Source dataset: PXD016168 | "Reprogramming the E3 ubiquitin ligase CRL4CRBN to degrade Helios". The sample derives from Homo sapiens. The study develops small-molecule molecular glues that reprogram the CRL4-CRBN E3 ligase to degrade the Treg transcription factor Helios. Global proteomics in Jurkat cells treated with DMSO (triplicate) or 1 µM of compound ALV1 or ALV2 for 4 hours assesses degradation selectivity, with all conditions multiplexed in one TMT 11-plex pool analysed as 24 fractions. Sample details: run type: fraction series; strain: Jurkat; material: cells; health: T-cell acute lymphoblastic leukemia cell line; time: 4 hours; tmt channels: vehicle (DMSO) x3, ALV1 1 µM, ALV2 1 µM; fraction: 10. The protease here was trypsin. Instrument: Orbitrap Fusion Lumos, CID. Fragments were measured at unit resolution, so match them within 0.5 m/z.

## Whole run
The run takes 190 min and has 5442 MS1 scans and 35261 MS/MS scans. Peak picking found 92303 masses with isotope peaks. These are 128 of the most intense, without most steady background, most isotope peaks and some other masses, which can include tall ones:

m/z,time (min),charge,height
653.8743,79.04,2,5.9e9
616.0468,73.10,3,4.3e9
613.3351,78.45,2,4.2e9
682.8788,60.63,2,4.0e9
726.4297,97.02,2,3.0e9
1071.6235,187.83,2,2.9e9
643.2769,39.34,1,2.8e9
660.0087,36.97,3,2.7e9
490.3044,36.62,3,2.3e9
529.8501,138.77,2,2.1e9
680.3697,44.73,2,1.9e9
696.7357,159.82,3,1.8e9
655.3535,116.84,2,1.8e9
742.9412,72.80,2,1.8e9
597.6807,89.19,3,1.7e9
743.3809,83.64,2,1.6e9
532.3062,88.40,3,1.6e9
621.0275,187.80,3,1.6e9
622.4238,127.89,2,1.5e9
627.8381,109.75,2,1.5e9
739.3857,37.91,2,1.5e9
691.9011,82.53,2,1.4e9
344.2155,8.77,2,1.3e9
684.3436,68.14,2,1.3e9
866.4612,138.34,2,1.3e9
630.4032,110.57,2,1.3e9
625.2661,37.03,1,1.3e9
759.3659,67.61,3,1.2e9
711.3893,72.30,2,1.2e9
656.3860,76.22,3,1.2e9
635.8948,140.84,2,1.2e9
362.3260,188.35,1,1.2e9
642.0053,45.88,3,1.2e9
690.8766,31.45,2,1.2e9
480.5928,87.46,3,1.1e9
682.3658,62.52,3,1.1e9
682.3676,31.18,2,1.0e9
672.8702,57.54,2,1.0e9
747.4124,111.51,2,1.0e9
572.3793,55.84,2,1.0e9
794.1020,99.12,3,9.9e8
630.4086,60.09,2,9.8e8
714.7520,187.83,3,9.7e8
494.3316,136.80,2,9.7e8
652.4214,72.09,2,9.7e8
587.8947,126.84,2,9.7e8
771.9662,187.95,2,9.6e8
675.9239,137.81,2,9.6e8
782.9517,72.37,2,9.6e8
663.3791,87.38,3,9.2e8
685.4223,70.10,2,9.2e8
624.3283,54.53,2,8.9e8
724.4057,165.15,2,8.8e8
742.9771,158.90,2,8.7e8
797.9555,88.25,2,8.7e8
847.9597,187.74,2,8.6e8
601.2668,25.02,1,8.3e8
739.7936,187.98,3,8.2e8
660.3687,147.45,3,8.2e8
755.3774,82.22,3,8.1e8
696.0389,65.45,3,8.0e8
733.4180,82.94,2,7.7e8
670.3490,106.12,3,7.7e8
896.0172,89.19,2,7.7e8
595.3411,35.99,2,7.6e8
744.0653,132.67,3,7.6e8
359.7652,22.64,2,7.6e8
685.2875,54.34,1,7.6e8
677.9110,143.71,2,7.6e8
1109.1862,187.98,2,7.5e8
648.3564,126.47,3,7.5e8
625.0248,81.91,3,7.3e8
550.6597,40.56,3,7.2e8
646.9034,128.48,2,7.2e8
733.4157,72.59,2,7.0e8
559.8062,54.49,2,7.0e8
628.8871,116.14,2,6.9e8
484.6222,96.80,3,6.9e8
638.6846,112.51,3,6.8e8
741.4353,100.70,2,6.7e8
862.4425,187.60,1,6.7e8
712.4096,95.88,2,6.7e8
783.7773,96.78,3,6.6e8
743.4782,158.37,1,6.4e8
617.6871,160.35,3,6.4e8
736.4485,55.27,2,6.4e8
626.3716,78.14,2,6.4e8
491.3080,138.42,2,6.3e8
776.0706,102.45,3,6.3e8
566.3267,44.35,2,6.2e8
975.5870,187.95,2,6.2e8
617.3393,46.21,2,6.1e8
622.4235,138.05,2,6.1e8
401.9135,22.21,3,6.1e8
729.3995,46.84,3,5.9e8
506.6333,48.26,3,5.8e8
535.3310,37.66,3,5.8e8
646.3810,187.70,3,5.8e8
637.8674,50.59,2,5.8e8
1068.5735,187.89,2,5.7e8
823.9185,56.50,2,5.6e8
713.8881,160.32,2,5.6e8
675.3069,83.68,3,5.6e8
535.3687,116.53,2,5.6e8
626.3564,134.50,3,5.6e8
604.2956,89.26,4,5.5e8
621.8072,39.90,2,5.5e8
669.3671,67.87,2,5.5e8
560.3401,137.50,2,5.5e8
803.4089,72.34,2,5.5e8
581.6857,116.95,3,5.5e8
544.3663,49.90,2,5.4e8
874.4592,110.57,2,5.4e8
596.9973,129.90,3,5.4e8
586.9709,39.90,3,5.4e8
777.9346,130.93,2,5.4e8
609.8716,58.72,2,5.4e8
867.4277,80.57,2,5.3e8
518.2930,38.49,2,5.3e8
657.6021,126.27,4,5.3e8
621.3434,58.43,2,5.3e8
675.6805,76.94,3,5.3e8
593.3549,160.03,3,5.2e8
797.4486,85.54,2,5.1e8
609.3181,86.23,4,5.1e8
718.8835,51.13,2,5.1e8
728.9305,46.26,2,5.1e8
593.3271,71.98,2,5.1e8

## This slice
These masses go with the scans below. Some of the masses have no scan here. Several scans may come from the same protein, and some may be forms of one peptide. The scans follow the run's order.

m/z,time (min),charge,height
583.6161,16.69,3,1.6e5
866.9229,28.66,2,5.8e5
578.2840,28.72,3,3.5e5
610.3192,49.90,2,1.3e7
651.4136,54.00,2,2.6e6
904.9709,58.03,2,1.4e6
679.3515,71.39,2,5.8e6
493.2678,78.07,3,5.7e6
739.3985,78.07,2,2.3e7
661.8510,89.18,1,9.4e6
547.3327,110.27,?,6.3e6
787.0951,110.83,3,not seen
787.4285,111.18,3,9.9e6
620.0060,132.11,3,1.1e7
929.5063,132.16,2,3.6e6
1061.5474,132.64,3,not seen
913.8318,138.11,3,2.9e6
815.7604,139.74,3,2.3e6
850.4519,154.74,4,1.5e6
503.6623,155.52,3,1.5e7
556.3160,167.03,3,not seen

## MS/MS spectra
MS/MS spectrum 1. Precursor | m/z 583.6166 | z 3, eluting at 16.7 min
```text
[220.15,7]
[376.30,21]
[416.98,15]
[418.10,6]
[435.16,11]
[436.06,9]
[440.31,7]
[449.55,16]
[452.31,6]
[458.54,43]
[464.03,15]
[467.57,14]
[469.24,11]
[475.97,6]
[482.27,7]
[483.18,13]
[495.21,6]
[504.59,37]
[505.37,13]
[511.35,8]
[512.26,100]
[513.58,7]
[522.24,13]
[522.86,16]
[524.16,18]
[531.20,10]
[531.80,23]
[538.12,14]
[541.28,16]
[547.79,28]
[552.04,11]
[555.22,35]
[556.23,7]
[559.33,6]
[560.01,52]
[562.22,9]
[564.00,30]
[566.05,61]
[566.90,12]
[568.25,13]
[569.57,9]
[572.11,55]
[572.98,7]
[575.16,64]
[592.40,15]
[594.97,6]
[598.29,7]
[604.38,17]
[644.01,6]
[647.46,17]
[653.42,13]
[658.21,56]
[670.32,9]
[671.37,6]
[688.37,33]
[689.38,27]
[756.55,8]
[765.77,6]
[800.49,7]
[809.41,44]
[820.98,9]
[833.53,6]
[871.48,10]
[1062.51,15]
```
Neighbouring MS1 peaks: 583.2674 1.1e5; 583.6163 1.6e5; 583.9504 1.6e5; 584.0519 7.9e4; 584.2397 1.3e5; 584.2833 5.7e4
Leading candidate: [TMT6plex]-QPM[Oxidation]ETTQPGVSQSN
Reliability: 0.60
Lower-ranked matches: -
From: Testis-specific Y-encoded-like protein 5 (TSPYL5, Q86VY4), if the peptide is right
Peak assignments:
220.15: y2
435.16: y4
522.24: b7-H2O²⁺
531.20: b7²⁺
658.21: b10²⁺
688.37: y7
756.55: b12-H2O²⁺

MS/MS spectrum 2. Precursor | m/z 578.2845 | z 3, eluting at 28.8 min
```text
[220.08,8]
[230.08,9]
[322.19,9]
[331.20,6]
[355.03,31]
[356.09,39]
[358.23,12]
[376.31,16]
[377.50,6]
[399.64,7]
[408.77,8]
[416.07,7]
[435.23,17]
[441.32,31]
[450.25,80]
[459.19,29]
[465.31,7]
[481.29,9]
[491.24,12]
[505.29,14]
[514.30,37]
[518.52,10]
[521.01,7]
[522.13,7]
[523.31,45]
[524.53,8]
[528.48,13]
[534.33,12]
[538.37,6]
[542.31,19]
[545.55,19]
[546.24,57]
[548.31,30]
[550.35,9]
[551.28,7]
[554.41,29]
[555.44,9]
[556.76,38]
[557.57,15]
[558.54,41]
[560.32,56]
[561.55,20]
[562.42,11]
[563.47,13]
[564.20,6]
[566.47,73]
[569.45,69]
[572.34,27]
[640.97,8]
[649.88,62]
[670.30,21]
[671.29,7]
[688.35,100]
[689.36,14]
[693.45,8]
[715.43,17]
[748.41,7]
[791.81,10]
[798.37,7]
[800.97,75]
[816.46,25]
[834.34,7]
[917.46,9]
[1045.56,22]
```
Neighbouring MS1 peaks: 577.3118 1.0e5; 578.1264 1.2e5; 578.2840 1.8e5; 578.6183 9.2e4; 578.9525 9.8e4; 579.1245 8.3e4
Leading candidate: [TMT6plex]-QPMETTQPGVSQSN
Reliability: 0.99
Lower-ranked matches: -
From: Testis-specific Y-encoded-like protein 5 (TSPYL5, Q86VY4)
Peak assignments:
220.08: y2
331.20: y3-NH3
358.23: b1
435.23: y4
514.30: b7-H2O²⁺
523.31: b7²⁺
534.33: y5
558.54: a3
640.97: b10-H2O²⁺
649.88: b10²⁺
688.35: y7
689.36: y7 13C
693.45: b11²⁺
715.43: b4
748.41: b12-H2O²⁺
800.97: b13²⁺
816.46: y8 or b5
917.46: y9 or b6
1045.56: b7

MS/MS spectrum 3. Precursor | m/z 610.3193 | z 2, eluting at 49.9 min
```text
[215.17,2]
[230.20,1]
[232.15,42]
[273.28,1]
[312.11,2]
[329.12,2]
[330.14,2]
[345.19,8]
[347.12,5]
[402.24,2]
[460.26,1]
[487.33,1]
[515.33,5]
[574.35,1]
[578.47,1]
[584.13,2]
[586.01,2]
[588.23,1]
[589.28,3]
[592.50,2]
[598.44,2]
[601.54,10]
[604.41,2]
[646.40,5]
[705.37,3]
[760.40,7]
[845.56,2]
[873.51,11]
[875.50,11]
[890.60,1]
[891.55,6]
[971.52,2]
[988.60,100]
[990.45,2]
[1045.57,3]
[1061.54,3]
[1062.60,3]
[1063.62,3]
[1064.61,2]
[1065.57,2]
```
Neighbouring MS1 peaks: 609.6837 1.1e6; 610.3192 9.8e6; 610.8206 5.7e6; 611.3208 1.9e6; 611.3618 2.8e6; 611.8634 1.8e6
Leading candidate: [TMT6plex]-DGIMNLN[Deamidated]GR
Reliability: 0.99
Lower-ranked matches: -
From: Transcription initiation factor IIA subunit 1 (GTF2A1, P52655)
Peak assignments:
215.17: y2-NH3
232.15: y2
330.14: y3-NH3
345.19: b1
347.12: y3
515.33: b3
601.54: p-H2O²⁺
646.40: b4
705.37: y6
760.40: b5
845.56: a6
873.51: b6
875.50: y8
971.52: b7-NH3
988.60: b7
1045.57: b8

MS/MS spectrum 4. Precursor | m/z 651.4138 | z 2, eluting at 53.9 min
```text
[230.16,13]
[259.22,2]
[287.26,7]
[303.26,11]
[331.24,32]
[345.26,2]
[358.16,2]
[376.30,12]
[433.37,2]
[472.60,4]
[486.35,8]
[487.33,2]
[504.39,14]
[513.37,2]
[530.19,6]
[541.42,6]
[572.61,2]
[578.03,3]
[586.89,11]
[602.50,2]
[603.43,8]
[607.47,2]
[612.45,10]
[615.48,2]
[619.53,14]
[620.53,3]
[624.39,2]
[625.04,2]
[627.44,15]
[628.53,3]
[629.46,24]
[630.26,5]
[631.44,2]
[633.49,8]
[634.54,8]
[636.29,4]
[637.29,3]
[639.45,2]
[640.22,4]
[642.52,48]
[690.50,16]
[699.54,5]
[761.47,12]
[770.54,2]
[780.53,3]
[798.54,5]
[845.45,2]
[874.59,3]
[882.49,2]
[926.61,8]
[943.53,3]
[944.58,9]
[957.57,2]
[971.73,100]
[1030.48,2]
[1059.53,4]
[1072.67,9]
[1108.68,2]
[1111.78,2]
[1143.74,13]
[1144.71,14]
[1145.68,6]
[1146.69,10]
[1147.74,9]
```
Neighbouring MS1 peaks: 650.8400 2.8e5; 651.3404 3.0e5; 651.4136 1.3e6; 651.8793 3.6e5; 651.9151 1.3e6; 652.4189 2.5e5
Leading candidate: [TMT6plex]-TPLASVQK[TMT6plex]
Reliability: 0.99
Lower-ranked matches: -
From: F-box only protein 5 (FBXO5, Q9UKT4)
Peak assignments:
303.26: a1
331.24: b1
376.30: y1
504.39: y2
513.37: a3
541.42: b3
603.43: y3
612.45: b4
642.52: p-H2O²⁺
690.50: y4
699.54: b5
761.47: y5
780.53: b6-H2O
798.54: b6
874.59: y6
926.61: b7
971.73: y7

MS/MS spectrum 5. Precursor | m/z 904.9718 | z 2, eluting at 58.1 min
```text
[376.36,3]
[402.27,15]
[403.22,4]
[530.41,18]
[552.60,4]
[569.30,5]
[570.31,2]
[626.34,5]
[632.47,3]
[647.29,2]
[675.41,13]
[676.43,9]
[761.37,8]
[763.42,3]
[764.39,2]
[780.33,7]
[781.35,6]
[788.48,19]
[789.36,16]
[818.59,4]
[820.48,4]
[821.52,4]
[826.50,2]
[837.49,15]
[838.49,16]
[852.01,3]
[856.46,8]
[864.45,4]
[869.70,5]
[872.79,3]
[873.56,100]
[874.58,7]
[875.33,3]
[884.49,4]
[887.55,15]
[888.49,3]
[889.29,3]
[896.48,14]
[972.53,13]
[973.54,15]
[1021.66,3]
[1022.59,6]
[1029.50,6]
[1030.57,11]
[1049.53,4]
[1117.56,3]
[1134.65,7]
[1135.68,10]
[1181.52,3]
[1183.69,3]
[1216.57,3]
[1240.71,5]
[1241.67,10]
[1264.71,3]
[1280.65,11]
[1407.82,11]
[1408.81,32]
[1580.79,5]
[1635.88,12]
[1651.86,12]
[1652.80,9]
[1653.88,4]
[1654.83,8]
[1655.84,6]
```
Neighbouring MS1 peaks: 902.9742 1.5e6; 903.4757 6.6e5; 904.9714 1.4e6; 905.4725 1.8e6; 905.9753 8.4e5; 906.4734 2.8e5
Leading candidate: [TMT6plex]-GDGSELLAGPGGPPAER
Reliability: 0.99
Lower-ranked matches: -
From: Proline-rich protein 12 (PRR12, Q9ULL5)
Peak assignments:
402.27: b2
403.22: b2 13C
569.30: y5
570.31: y5 13C
626.34: y6
632.47: y13²⁺
647.29: a5
675.41: b5
763.42: y8-NH3
780.33: y8
788.48: b6
820.48: y9-NH3
837.49: y9
873.56: a7
884.49: b7-NH3
972.53: b8
1021.66: y11
1029.50: b9
1134.65: y12
1183.69: b11
1240.71: b12
1407.82: y15

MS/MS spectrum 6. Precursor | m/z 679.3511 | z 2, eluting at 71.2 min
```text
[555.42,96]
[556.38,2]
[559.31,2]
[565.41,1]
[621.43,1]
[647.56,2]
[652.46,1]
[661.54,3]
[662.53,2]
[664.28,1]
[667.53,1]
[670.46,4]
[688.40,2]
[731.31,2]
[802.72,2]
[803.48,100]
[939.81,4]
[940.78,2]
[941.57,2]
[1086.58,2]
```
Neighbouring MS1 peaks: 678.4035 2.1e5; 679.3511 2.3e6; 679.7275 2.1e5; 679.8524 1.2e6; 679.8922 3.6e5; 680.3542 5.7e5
Leading candidate: [TMT6plex]-SLEEDPWPR
Reliability: 0.99
Lower-ranked matches: -
From: Protein phosphatase 1D (PPM1D, O15297)
Peak assignments:
555.42: y4
556.38: y4 13C
559.31: b3
688.40: b4
803.48: b5
1086.58: b7

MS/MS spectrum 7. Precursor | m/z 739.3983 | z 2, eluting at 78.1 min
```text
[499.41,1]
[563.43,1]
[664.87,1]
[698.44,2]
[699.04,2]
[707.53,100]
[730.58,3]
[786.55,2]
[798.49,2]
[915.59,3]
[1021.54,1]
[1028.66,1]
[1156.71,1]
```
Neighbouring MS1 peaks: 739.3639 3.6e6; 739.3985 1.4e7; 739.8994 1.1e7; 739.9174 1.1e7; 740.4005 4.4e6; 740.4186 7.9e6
Leading candidate: [TMT6plex]-NLSLEELQM[Oxidation]R
Reliability: 0.90
Lower-ranked matches: -
From: Serine/threonine-protein kinase 3 (STK3, Q13188)
Peak assignments:
563.43: y4
730.58: p-H2O²⁺
786.55: b5
915.59: b6
1028.66: b7
1156.71: b8

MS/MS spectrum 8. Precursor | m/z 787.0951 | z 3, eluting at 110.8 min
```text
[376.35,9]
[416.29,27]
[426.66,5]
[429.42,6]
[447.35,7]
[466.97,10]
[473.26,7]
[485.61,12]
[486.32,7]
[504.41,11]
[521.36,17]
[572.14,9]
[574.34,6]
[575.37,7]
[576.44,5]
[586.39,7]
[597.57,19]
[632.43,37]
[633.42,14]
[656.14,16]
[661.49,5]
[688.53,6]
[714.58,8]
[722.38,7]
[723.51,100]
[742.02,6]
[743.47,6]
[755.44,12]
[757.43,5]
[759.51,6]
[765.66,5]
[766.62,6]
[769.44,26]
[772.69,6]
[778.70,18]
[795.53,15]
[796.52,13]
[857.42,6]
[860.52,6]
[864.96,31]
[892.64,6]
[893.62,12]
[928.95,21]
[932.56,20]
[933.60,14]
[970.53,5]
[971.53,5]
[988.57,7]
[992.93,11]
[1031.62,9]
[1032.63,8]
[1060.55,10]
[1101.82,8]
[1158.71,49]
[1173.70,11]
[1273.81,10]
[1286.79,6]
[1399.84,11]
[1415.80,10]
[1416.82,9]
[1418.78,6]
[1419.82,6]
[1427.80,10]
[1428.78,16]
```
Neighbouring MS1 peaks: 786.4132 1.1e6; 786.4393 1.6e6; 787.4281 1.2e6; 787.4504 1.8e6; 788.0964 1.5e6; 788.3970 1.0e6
Leading candidate: [TMT6plex]-GGETPEGLATSVVHYGAGAK[TMT6plex]
Reliability: 0.99
Lower-ranked matches: -
From: Proline-rich protein 12 (PRR12, Q9ULL5)
Peak assignments:
376.35: y1
447.35: y2
466.97: y7²⁺
473.26: b3
486.32: y3-H2O
504.41: y3
572.14: b10²⁺
574.34: b4
575.37: y4
632.43: y5
633.42: y5 13C
656.14: b12-H2O²⁺
714.58: b13²⁺
795.53: y6
857.42: b7
928.95: b17²⁺
932.56: y7
933.60: y7 13C
970.53: b8
992.93: b19²⁺
1031.62: y8
1427.80: b13

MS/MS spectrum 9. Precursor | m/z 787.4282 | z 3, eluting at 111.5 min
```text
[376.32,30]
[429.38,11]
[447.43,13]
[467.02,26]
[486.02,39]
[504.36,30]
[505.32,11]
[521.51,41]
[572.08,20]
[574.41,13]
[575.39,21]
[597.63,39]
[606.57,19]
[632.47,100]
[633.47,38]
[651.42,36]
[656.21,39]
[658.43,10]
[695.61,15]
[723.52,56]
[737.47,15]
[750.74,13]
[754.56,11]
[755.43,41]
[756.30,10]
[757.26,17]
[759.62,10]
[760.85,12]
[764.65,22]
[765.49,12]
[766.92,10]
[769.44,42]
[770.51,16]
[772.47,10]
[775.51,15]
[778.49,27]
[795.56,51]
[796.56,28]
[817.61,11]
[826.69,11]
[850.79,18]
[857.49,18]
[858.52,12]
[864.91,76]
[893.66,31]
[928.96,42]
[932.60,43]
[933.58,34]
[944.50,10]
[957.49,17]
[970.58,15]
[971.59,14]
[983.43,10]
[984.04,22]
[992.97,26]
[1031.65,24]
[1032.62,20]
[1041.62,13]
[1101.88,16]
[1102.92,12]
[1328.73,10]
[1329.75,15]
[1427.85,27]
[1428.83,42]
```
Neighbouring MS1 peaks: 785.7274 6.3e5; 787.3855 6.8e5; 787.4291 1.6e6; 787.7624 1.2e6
Leading candidate: [TMT6plex]-GGETPEGLATSVVHYGAGAK[TMT6plex] as its M+1 isotope
Reliability: 0.99
Lower-ranked matches: -
From: Proline-rich protein 12 (PRR12, Q9ULL5)
Peak assignments:
376.32: y1
429.38: y2-H2O or b7²⁺
447.43: y2
467.02: y7²⁺
486.02: b8²⁺
504.36: y3
505.32: y3 13C
521.51: b9²⁺
572.08: b10²⁺
574.41: b4
575.39: y4
606.57: b11-H2O²⁺
632.47: y5
633.47: y5 13C
656.21: b12-H2O²⁺
695.61: y12²⁺
772.47: a6
778.49: y6-NH3
795.56: y6
796.56: y6 13C
857.49: b7
858.52: b7 13C
864.91: b15²⁺
893.66: y16²⁺
928.96: b17²⁺
932.60: y7
970.58: b8
1031.65: y8
1032.62: y8 13C
1041.62: b9
1328.73: b12
1427.85: b13

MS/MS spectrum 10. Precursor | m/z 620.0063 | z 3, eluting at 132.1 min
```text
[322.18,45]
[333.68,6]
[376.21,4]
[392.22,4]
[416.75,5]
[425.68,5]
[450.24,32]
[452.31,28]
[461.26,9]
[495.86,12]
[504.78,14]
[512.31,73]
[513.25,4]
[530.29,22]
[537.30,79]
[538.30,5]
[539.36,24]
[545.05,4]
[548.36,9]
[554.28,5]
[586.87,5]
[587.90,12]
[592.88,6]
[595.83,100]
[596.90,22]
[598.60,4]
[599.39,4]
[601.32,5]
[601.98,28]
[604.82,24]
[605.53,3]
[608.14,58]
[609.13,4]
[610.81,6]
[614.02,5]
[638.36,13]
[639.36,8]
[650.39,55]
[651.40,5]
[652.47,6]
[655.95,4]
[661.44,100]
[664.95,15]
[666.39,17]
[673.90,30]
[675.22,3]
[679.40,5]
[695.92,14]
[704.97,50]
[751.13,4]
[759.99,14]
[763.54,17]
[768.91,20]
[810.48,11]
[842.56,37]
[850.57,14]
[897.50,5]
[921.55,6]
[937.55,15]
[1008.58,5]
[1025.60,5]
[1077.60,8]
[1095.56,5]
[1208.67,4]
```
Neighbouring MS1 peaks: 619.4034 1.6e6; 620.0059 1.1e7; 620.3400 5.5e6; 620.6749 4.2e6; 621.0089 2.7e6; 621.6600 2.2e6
Leading candidate: [TMT6plex]-GPQPGPSASSLLSQFR
Reliability: 0.99
Lower-ranked matches: -
From: Proline-rich protein 12 (PRR12, Q9ULL5)
Peak assignments:
322.18: y2
450.24: y3
452.31: b8-H2O²⁺
461.26: b8²⁺
495.86: b9-H2O²⁺ or y9-H2O²⁺
504.78: y9²⁺ or b9²⁺
512.31: b3
513.25: b3 13C
537.30: y4
538.30: y4 13C
539.36: b10-H2O²⁺ or y10-H2O²⁺
548.36: y10²⁺ or b10²⁺
587.90: y11-H2O²⁺
595.83: b11-H2O²⁺
604.82: b11²⁺
638.36: a5
650.39: y5
651.40: y5 13C
652.47: b12-H2O²⁺
661.44: b12²⁺
664.95: y13-H2O²⁺
666.39: b5
673.90: y13²⁺
695.92: b13-H2O²⁺
704.97: b13²⁺
759.99: b14-H2O²⁺
763.54: y6 or b6
768.91: b14²⁺
842.56: b15²⁺
850.57: y7 or b7
921.55: b8
937.55: y8
1077.60: b10-H2O or y10-H2O
1208.67: b11

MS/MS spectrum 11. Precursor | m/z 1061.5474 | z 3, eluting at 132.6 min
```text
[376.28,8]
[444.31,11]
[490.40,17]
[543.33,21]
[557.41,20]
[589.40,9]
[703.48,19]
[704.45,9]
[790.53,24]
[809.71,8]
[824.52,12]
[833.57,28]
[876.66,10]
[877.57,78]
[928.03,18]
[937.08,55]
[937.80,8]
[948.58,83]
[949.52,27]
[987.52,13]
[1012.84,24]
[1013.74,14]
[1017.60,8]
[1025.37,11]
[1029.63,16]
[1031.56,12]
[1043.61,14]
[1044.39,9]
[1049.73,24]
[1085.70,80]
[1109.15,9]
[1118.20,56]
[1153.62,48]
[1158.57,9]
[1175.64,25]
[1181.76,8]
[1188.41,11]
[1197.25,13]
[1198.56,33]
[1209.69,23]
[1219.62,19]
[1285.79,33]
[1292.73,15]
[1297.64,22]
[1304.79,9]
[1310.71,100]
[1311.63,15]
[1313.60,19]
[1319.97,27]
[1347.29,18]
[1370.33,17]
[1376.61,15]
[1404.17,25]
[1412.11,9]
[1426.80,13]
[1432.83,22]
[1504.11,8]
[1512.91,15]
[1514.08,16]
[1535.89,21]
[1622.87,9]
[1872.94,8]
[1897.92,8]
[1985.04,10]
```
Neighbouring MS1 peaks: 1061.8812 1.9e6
Leading candidate: [TMT6plex]-TLIFESEC[Carbamidomethyl]TPQSQFSIHASSNVNK[TMT6plex]
Reliability: 0.99
Lower-ranked matches: -
From: tRNA (guanine(27)-N(2))-dimethyltransferase (TRMT1L, Q7Z2T5)
Peak assignments:
376.28: y1
444.31: b2
490.40: y2
543.33: y8²⁺
557.41: b3
589.40: y3
703.48: y4
790.53: y5
824.52: y13²⁺
833.57: b5
877.57: y6
928.03: y15-H2O²⁺
937.08: y15²⁺
948.58: y7
987.52: y16²⁺
1031.56: b7-H2O
1049.73: b7 or b16²⁺
1085.70: y8
1109.15: b17-H2O²⁺
1118.20: b17²⁺
1153.62: b18²⁺
1175.64: y19²⁺
1181.76: y9-NH3
1197.25: b19²⁺
1198.56: y9
1209.69: b8
1285.79: y10
1292.73: b9-H2O
1297.64: b21²⁺
1304.79: y21-H2O²⁺
1310.71: b9
1311.63: b9 13C
1313.60: y21²⁺
1347.29: b22²⁺
1370.33: y22²⁺
1404.17: b23²⁺
1426.80: y23²⁺
1432.83: y11
1535.89: b11
1622.87: b12
1872.94: y15
1897.92: b14
1985.04: b15

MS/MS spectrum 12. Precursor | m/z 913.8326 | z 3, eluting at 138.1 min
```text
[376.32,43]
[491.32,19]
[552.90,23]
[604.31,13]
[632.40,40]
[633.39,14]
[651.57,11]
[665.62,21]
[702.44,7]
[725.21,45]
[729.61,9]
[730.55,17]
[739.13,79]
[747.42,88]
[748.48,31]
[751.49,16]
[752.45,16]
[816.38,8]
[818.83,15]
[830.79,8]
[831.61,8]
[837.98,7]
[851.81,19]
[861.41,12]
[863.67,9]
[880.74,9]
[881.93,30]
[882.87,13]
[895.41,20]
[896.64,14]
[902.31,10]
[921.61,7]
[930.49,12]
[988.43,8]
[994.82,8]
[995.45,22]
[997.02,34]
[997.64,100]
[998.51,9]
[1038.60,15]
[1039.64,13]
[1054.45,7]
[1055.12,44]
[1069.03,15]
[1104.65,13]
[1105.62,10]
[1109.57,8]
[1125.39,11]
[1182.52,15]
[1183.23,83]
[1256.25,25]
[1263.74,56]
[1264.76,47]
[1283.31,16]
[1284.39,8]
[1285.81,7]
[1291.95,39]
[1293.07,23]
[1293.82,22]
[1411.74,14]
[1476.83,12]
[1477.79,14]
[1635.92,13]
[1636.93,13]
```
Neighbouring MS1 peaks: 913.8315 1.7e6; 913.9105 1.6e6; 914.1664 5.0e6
Leading candidate: [TMT6plex]-SSLDDK[TMT6plex]PQFPGASAEFIDK[TMT6plex]
Reliability: 0.99
Lower-ranked matches: -
From: 2-oxoisovalerate dehydrogenase subunit alpha, mitochondrial (BCKDHA, P12694)
Peak assignments:
376.32: y1 or a2
491.32: y2
552.90: b6²⁺
604.31: y3 or a4
632.40: b4 or y10²⁺
665.62: b8²⁺
739.13: b9²⁺
747.42: b5
748.48: b5 13C
751.49: y4
816.38: b11²⁺
818.83: y13²⁺
851.81: b12²⁺
895.41: b13²⁺
921.61: b14-H2O²⁺
930.49: b14²⁺
995.45: b15²⁺
997.02: y14²⁺
1038.60: y7
1054.45: y15²⁺
1069.03: b16²⁺
1104.65: b6
1105.62: b6 13C
1109.57: y8
1125.39: b17²⁺
1182.52: b18²⁺
1263.74: y10
1264.76: y10 13C
1476.83: b9
1477.79: b9 13C
1635.92: y13
1636.93: y13 13C

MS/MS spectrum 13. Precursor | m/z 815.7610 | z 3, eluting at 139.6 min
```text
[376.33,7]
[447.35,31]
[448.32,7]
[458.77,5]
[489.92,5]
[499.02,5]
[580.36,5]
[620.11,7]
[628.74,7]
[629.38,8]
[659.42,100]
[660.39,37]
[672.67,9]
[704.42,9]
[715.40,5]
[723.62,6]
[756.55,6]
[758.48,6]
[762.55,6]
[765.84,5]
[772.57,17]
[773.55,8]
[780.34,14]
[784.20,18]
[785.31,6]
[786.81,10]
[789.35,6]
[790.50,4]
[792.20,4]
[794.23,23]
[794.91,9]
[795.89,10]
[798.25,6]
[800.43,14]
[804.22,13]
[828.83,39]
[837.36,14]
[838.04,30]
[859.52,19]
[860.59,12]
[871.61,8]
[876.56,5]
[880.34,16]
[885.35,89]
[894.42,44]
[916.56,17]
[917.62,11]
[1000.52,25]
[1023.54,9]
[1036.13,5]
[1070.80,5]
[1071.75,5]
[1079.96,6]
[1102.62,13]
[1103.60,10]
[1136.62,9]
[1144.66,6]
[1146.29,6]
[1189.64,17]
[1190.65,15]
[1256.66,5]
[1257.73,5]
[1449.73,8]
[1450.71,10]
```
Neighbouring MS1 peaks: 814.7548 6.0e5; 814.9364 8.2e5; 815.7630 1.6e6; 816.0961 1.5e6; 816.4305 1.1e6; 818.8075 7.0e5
Leading candidate: [TMT6plex]-DNGGMLVWSPYHSIPDAK[TMT6plex]
Reliability: 0.99
Lower-ranked matches: -
From: REST corepressor 3 (RCOR3, Q9P2K3)
Peak assignments:
376.33: y1
447.35: y2
448.32: y2 13C
499.02: y7²⁺
580.36: y8²⁺
659.42: y4
660.39: y4 13C
672.67: y10²⁺
704.42: b5
756.55: y11-H2O²⁺
772.57: y5
773.55: y5 13C
794.23: b12²⁺
800.43: b6-NH3
828.83: b13-H2O²⁺ or b13-NH3²⁺
837.36: b13²⁺
859.52: y6
860.59: y6 13C
871.61: y13²⁺
885.35: b14-H2O²⁺ or b14-NH3²⁺
894.42: b14²⁺
916.56: b7
917.62: b7 13C
1102.62: b8
1103.60: b8 13C
1189.64: b9
1190.65: b9 13C
1256.66: y9
1449.73: b11

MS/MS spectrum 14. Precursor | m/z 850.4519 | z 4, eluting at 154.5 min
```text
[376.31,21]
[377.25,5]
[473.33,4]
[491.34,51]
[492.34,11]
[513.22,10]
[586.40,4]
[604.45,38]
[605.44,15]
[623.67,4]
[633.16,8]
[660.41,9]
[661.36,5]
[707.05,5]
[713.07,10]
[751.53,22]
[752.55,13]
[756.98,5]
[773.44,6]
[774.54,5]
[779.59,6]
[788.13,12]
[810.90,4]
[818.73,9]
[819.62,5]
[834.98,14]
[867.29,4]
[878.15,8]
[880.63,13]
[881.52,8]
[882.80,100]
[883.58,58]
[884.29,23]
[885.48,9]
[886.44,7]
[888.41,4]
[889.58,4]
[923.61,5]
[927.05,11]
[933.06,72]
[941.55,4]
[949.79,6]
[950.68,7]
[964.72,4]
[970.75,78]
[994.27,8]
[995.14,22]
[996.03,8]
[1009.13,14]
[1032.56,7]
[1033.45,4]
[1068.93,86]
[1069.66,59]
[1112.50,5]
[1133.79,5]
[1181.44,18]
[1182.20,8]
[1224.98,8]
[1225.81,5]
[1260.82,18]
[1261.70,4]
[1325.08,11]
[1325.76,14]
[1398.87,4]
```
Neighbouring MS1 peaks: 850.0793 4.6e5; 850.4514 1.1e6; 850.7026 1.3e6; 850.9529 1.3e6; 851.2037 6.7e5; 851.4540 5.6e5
Relative to scan 12, this peptide measures about 659.30 Da heavier. Shared peaks include scan 12's y2, y4 and y13²⁺. Shifted by that mass, divided by the ion's charge: scan 12's b6²⁺ to 882.80 (b11²⁺ here), b8²⁺ to 995.14 (b13²⁺ here), b9²⁺ to 1068.93 (b14²⁺ here), b12²⁺ to 1181.44 (b17²⁺ here), b15²⁺ to 1325.08 (b20²⁺ here).
Leading candidate: [TMT6plex]-QQQQFSSLDDK[TMT6plex]PQFPGASAEFIDK[TMT6plex]
Reliability: 0.99
Lower-ranked matches: -
From: 2-oxoisovalerate dehydrogenase subunit alpha, mitochondrial (BCKDHA, P12694)
Peak assignments:
376.31: y1
377.25: y1 13C
473.33: y2-H2O
491.34: y2
492.34: y2 13C
604.45: y3
605.44: y3 13C
751.53: y4
752.55: y4 13C
818.73: y13²⁺
880.63: y5
881.52: y5 13C
882.80: b11²⁺
889.58: b5
995.14: b13²⁺
1068.93: b14²⁺
1181.44: b17²⁺
1325.08: b20²⁺

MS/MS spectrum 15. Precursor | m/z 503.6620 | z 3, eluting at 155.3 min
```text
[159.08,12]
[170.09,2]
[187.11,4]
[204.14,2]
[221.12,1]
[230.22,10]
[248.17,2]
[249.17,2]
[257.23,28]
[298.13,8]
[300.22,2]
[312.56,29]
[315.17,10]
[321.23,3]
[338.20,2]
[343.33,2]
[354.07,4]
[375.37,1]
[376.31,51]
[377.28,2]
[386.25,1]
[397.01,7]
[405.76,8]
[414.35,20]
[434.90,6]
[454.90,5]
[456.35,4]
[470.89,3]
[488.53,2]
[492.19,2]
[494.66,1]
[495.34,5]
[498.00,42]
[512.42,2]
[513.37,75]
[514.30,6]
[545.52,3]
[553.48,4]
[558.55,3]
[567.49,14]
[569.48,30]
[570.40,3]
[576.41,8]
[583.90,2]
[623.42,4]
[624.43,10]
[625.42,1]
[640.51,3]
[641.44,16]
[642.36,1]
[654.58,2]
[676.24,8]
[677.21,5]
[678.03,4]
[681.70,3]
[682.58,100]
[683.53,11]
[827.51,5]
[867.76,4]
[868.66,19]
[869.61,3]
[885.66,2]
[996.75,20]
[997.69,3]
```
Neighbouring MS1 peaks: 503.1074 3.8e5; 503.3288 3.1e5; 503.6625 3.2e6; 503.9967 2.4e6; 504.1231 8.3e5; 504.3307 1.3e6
Leading candidate: [TMT6plex]-LLLIWQHK[TMT6plex]
Reliability: 0.99
Lower-ranked matches: -
From: E3 ubiquitin-protein ligase UBR4 (UBR4, Q5T4S7)
Peak assignments:
159.08: imm. W
257.23: y2²⁺
315.17: a1
321.23: y3²⁺
343.33: b1
376.31: y1
377.28: y1 13C
414.35: y4²⁺
434.90: b5²⁺
456.35: b2
470.89: y5²⁺
495.34: y2-H2O
498.00: p-H2O³⁺
513.37: y2
514.30: y2 13C
567.49: b7²⁺
569.48: b3
570.40: b3 13C
583.90: y7²⁺
623.42: y3-H2O
624.43: y3-NH3
625.42: y3-NH3 13C
641.44: y3
642.36: y3 13C
682.58: b4
683.53: b4 13C
827.51: y4
868.66: b5
869.61: b5 13C
996.75: b6
997.69: b6 13C

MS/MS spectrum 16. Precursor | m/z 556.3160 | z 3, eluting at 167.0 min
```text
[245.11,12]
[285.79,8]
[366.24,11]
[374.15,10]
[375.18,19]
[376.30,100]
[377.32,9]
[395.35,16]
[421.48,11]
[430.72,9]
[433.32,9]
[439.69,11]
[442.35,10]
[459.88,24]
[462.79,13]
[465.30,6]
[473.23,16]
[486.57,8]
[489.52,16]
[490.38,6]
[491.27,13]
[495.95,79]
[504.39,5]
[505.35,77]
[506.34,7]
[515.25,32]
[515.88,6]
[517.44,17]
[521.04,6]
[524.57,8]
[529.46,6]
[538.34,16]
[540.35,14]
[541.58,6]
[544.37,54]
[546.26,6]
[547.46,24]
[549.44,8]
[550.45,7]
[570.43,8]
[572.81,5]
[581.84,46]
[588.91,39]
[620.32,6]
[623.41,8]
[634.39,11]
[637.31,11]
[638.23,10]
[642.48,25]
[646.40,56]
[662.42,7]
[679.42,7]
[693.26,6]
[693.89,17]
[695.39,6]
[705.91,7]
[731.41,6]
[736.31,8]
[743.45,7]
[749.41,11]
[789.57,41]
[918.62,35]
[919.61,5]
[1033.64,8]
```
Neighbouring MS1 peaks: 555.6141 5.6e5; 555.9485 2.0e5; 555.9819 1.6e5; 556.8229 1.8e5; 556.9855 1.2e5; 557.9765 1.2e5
Leading candidate: [TMT6plex]-VLSLFEDEEK[TMT6plex]
Reliability: 0.99
Lower-ranked matches: -
From: Cyclin-F (CCNF, P41002)
Peak assignments:
376.30: y1
377.32: y1 13C
395.35: b5²⁺
430.72: y5-H2O²⁺
439.69: y5²⁺
442.35: b2
459.88: b6²⁺
504.39: y6-H2O²⁺
505.35: y2
506.34: y2 13C
517.44: b7²⁺
529.46: b3
572.81: b8-H2O²⁺
581.84: b8²⁺
634.39: y3
637.31: b9-H2O²⁺
642.48: b4
646.40: b9²⁺
731.41: y4-H2O
749.41: y4
789.57: b5
918.62: b6
919.61: b6 13C
1033.64: b7

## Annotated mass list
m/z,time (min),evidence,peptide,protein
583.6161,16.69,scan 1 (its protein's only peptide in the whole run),[TMT6plex]-QPM[Oxidation]ETTQPGVSQSN (uncertain),"TSPYL5, if the peptide is right (rests on one peptide)"
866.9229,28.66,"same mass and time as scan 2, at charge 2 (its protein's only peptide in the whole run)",[TMT6plex]-QPMETTQPGVSQSN,TSPYL5 (rests on one peptide)
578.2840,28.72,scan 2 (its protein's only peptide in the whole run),[TMT6plex]-QPMETTQPGVSQSN,TSPYL5 (rests on one peptide)
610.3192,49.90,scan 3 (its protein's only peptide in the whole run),[TMT6plex]-DGIMNLN[Deamidated]GR,GTF2A1 (rests on one peptide)
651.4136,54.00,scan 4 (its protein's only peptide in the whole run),[TMT6plex]-TPLASVQK[TMT6plex],FBXO5 (rests on one peptide)
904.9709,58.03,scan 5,[TMT6plex]-GDGSELLAGPGGPPAER,PRR12
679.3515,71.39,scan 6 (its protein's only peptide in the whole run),[TMT6plex]-SLEEDPWPR,PPM1D (rests on one peptide)
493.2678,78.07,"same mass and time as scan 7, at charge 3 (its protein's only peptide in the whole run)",[TMT6plex]-NLSLEELQM[Oxidation]R,STK3 (rests on one peptide)
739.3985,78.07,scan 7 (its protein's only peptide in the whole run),[TMT6plex]-NLSLEELQM[Oxidation]R,STK3 (rests on one peptide)
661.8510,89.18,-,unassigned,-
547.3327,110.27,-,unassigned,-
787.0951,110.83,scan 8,[TMT6plex]-GGETPEGLATSVVHYGAGAK[TMT6plex],PRR12
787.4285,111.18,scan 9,[TMT6plex]-GGETPEGLATSVVHYGAGAK[TMT6plex] as its M+1 isotope,PRR12
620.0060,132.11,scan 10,[TMT6plex]-GPQPGPSASSLLSQFR,PRR12
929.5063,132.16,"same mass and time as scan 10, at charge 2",[TMT6plex]-GPQPGPSASSLLSQFR,PRR12
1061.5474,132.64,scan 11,[TMT6plex]-TLIFESEC[Carbamidomethyl]TPQSQFSIHASSNVNK[TMT6plex],TRMT1L
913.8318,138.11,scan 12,[TMT6plex]-SSLDDK[TMT6plex]PQFPGASAEFIDK[TMT6plex],BCKDHA
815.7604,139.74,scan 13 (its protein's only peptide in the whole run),[TMT6plex]-DNGGMLVWSPYHSIPDAK[TMT6plex],RCOR3 (rests on one peptide)
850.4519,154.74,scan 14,[TMT6plex]-QQQQFSSLDDK[TMT6plex]PQFPGASAEFIDK[TMT6plex],BCKDHA
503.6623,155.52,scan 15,[TMT6plex]-LLLIWQHK[TMT6plex],UBR4
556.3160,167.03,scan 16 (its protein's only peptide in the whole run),[TMT6plex]-VLSLFEDEEK[TMT6plex],CCNF (rests on one peptide)

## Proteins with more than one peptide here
- Scans 5, 8, 9 and 10: 3 peptides of Proline-rich protein 12 (PRR12, Q9ULL5). These scans cover residues 99-114, 619-635 and 735-754 of its 2036 residues.
- Scans 12 and 14: 2 peptides of 2-oxoisovalerate dehydrogenase subunit alpha, mitochondrial (BCKDHA, P12694). These scans cover residues 41-64 of its 445 residues.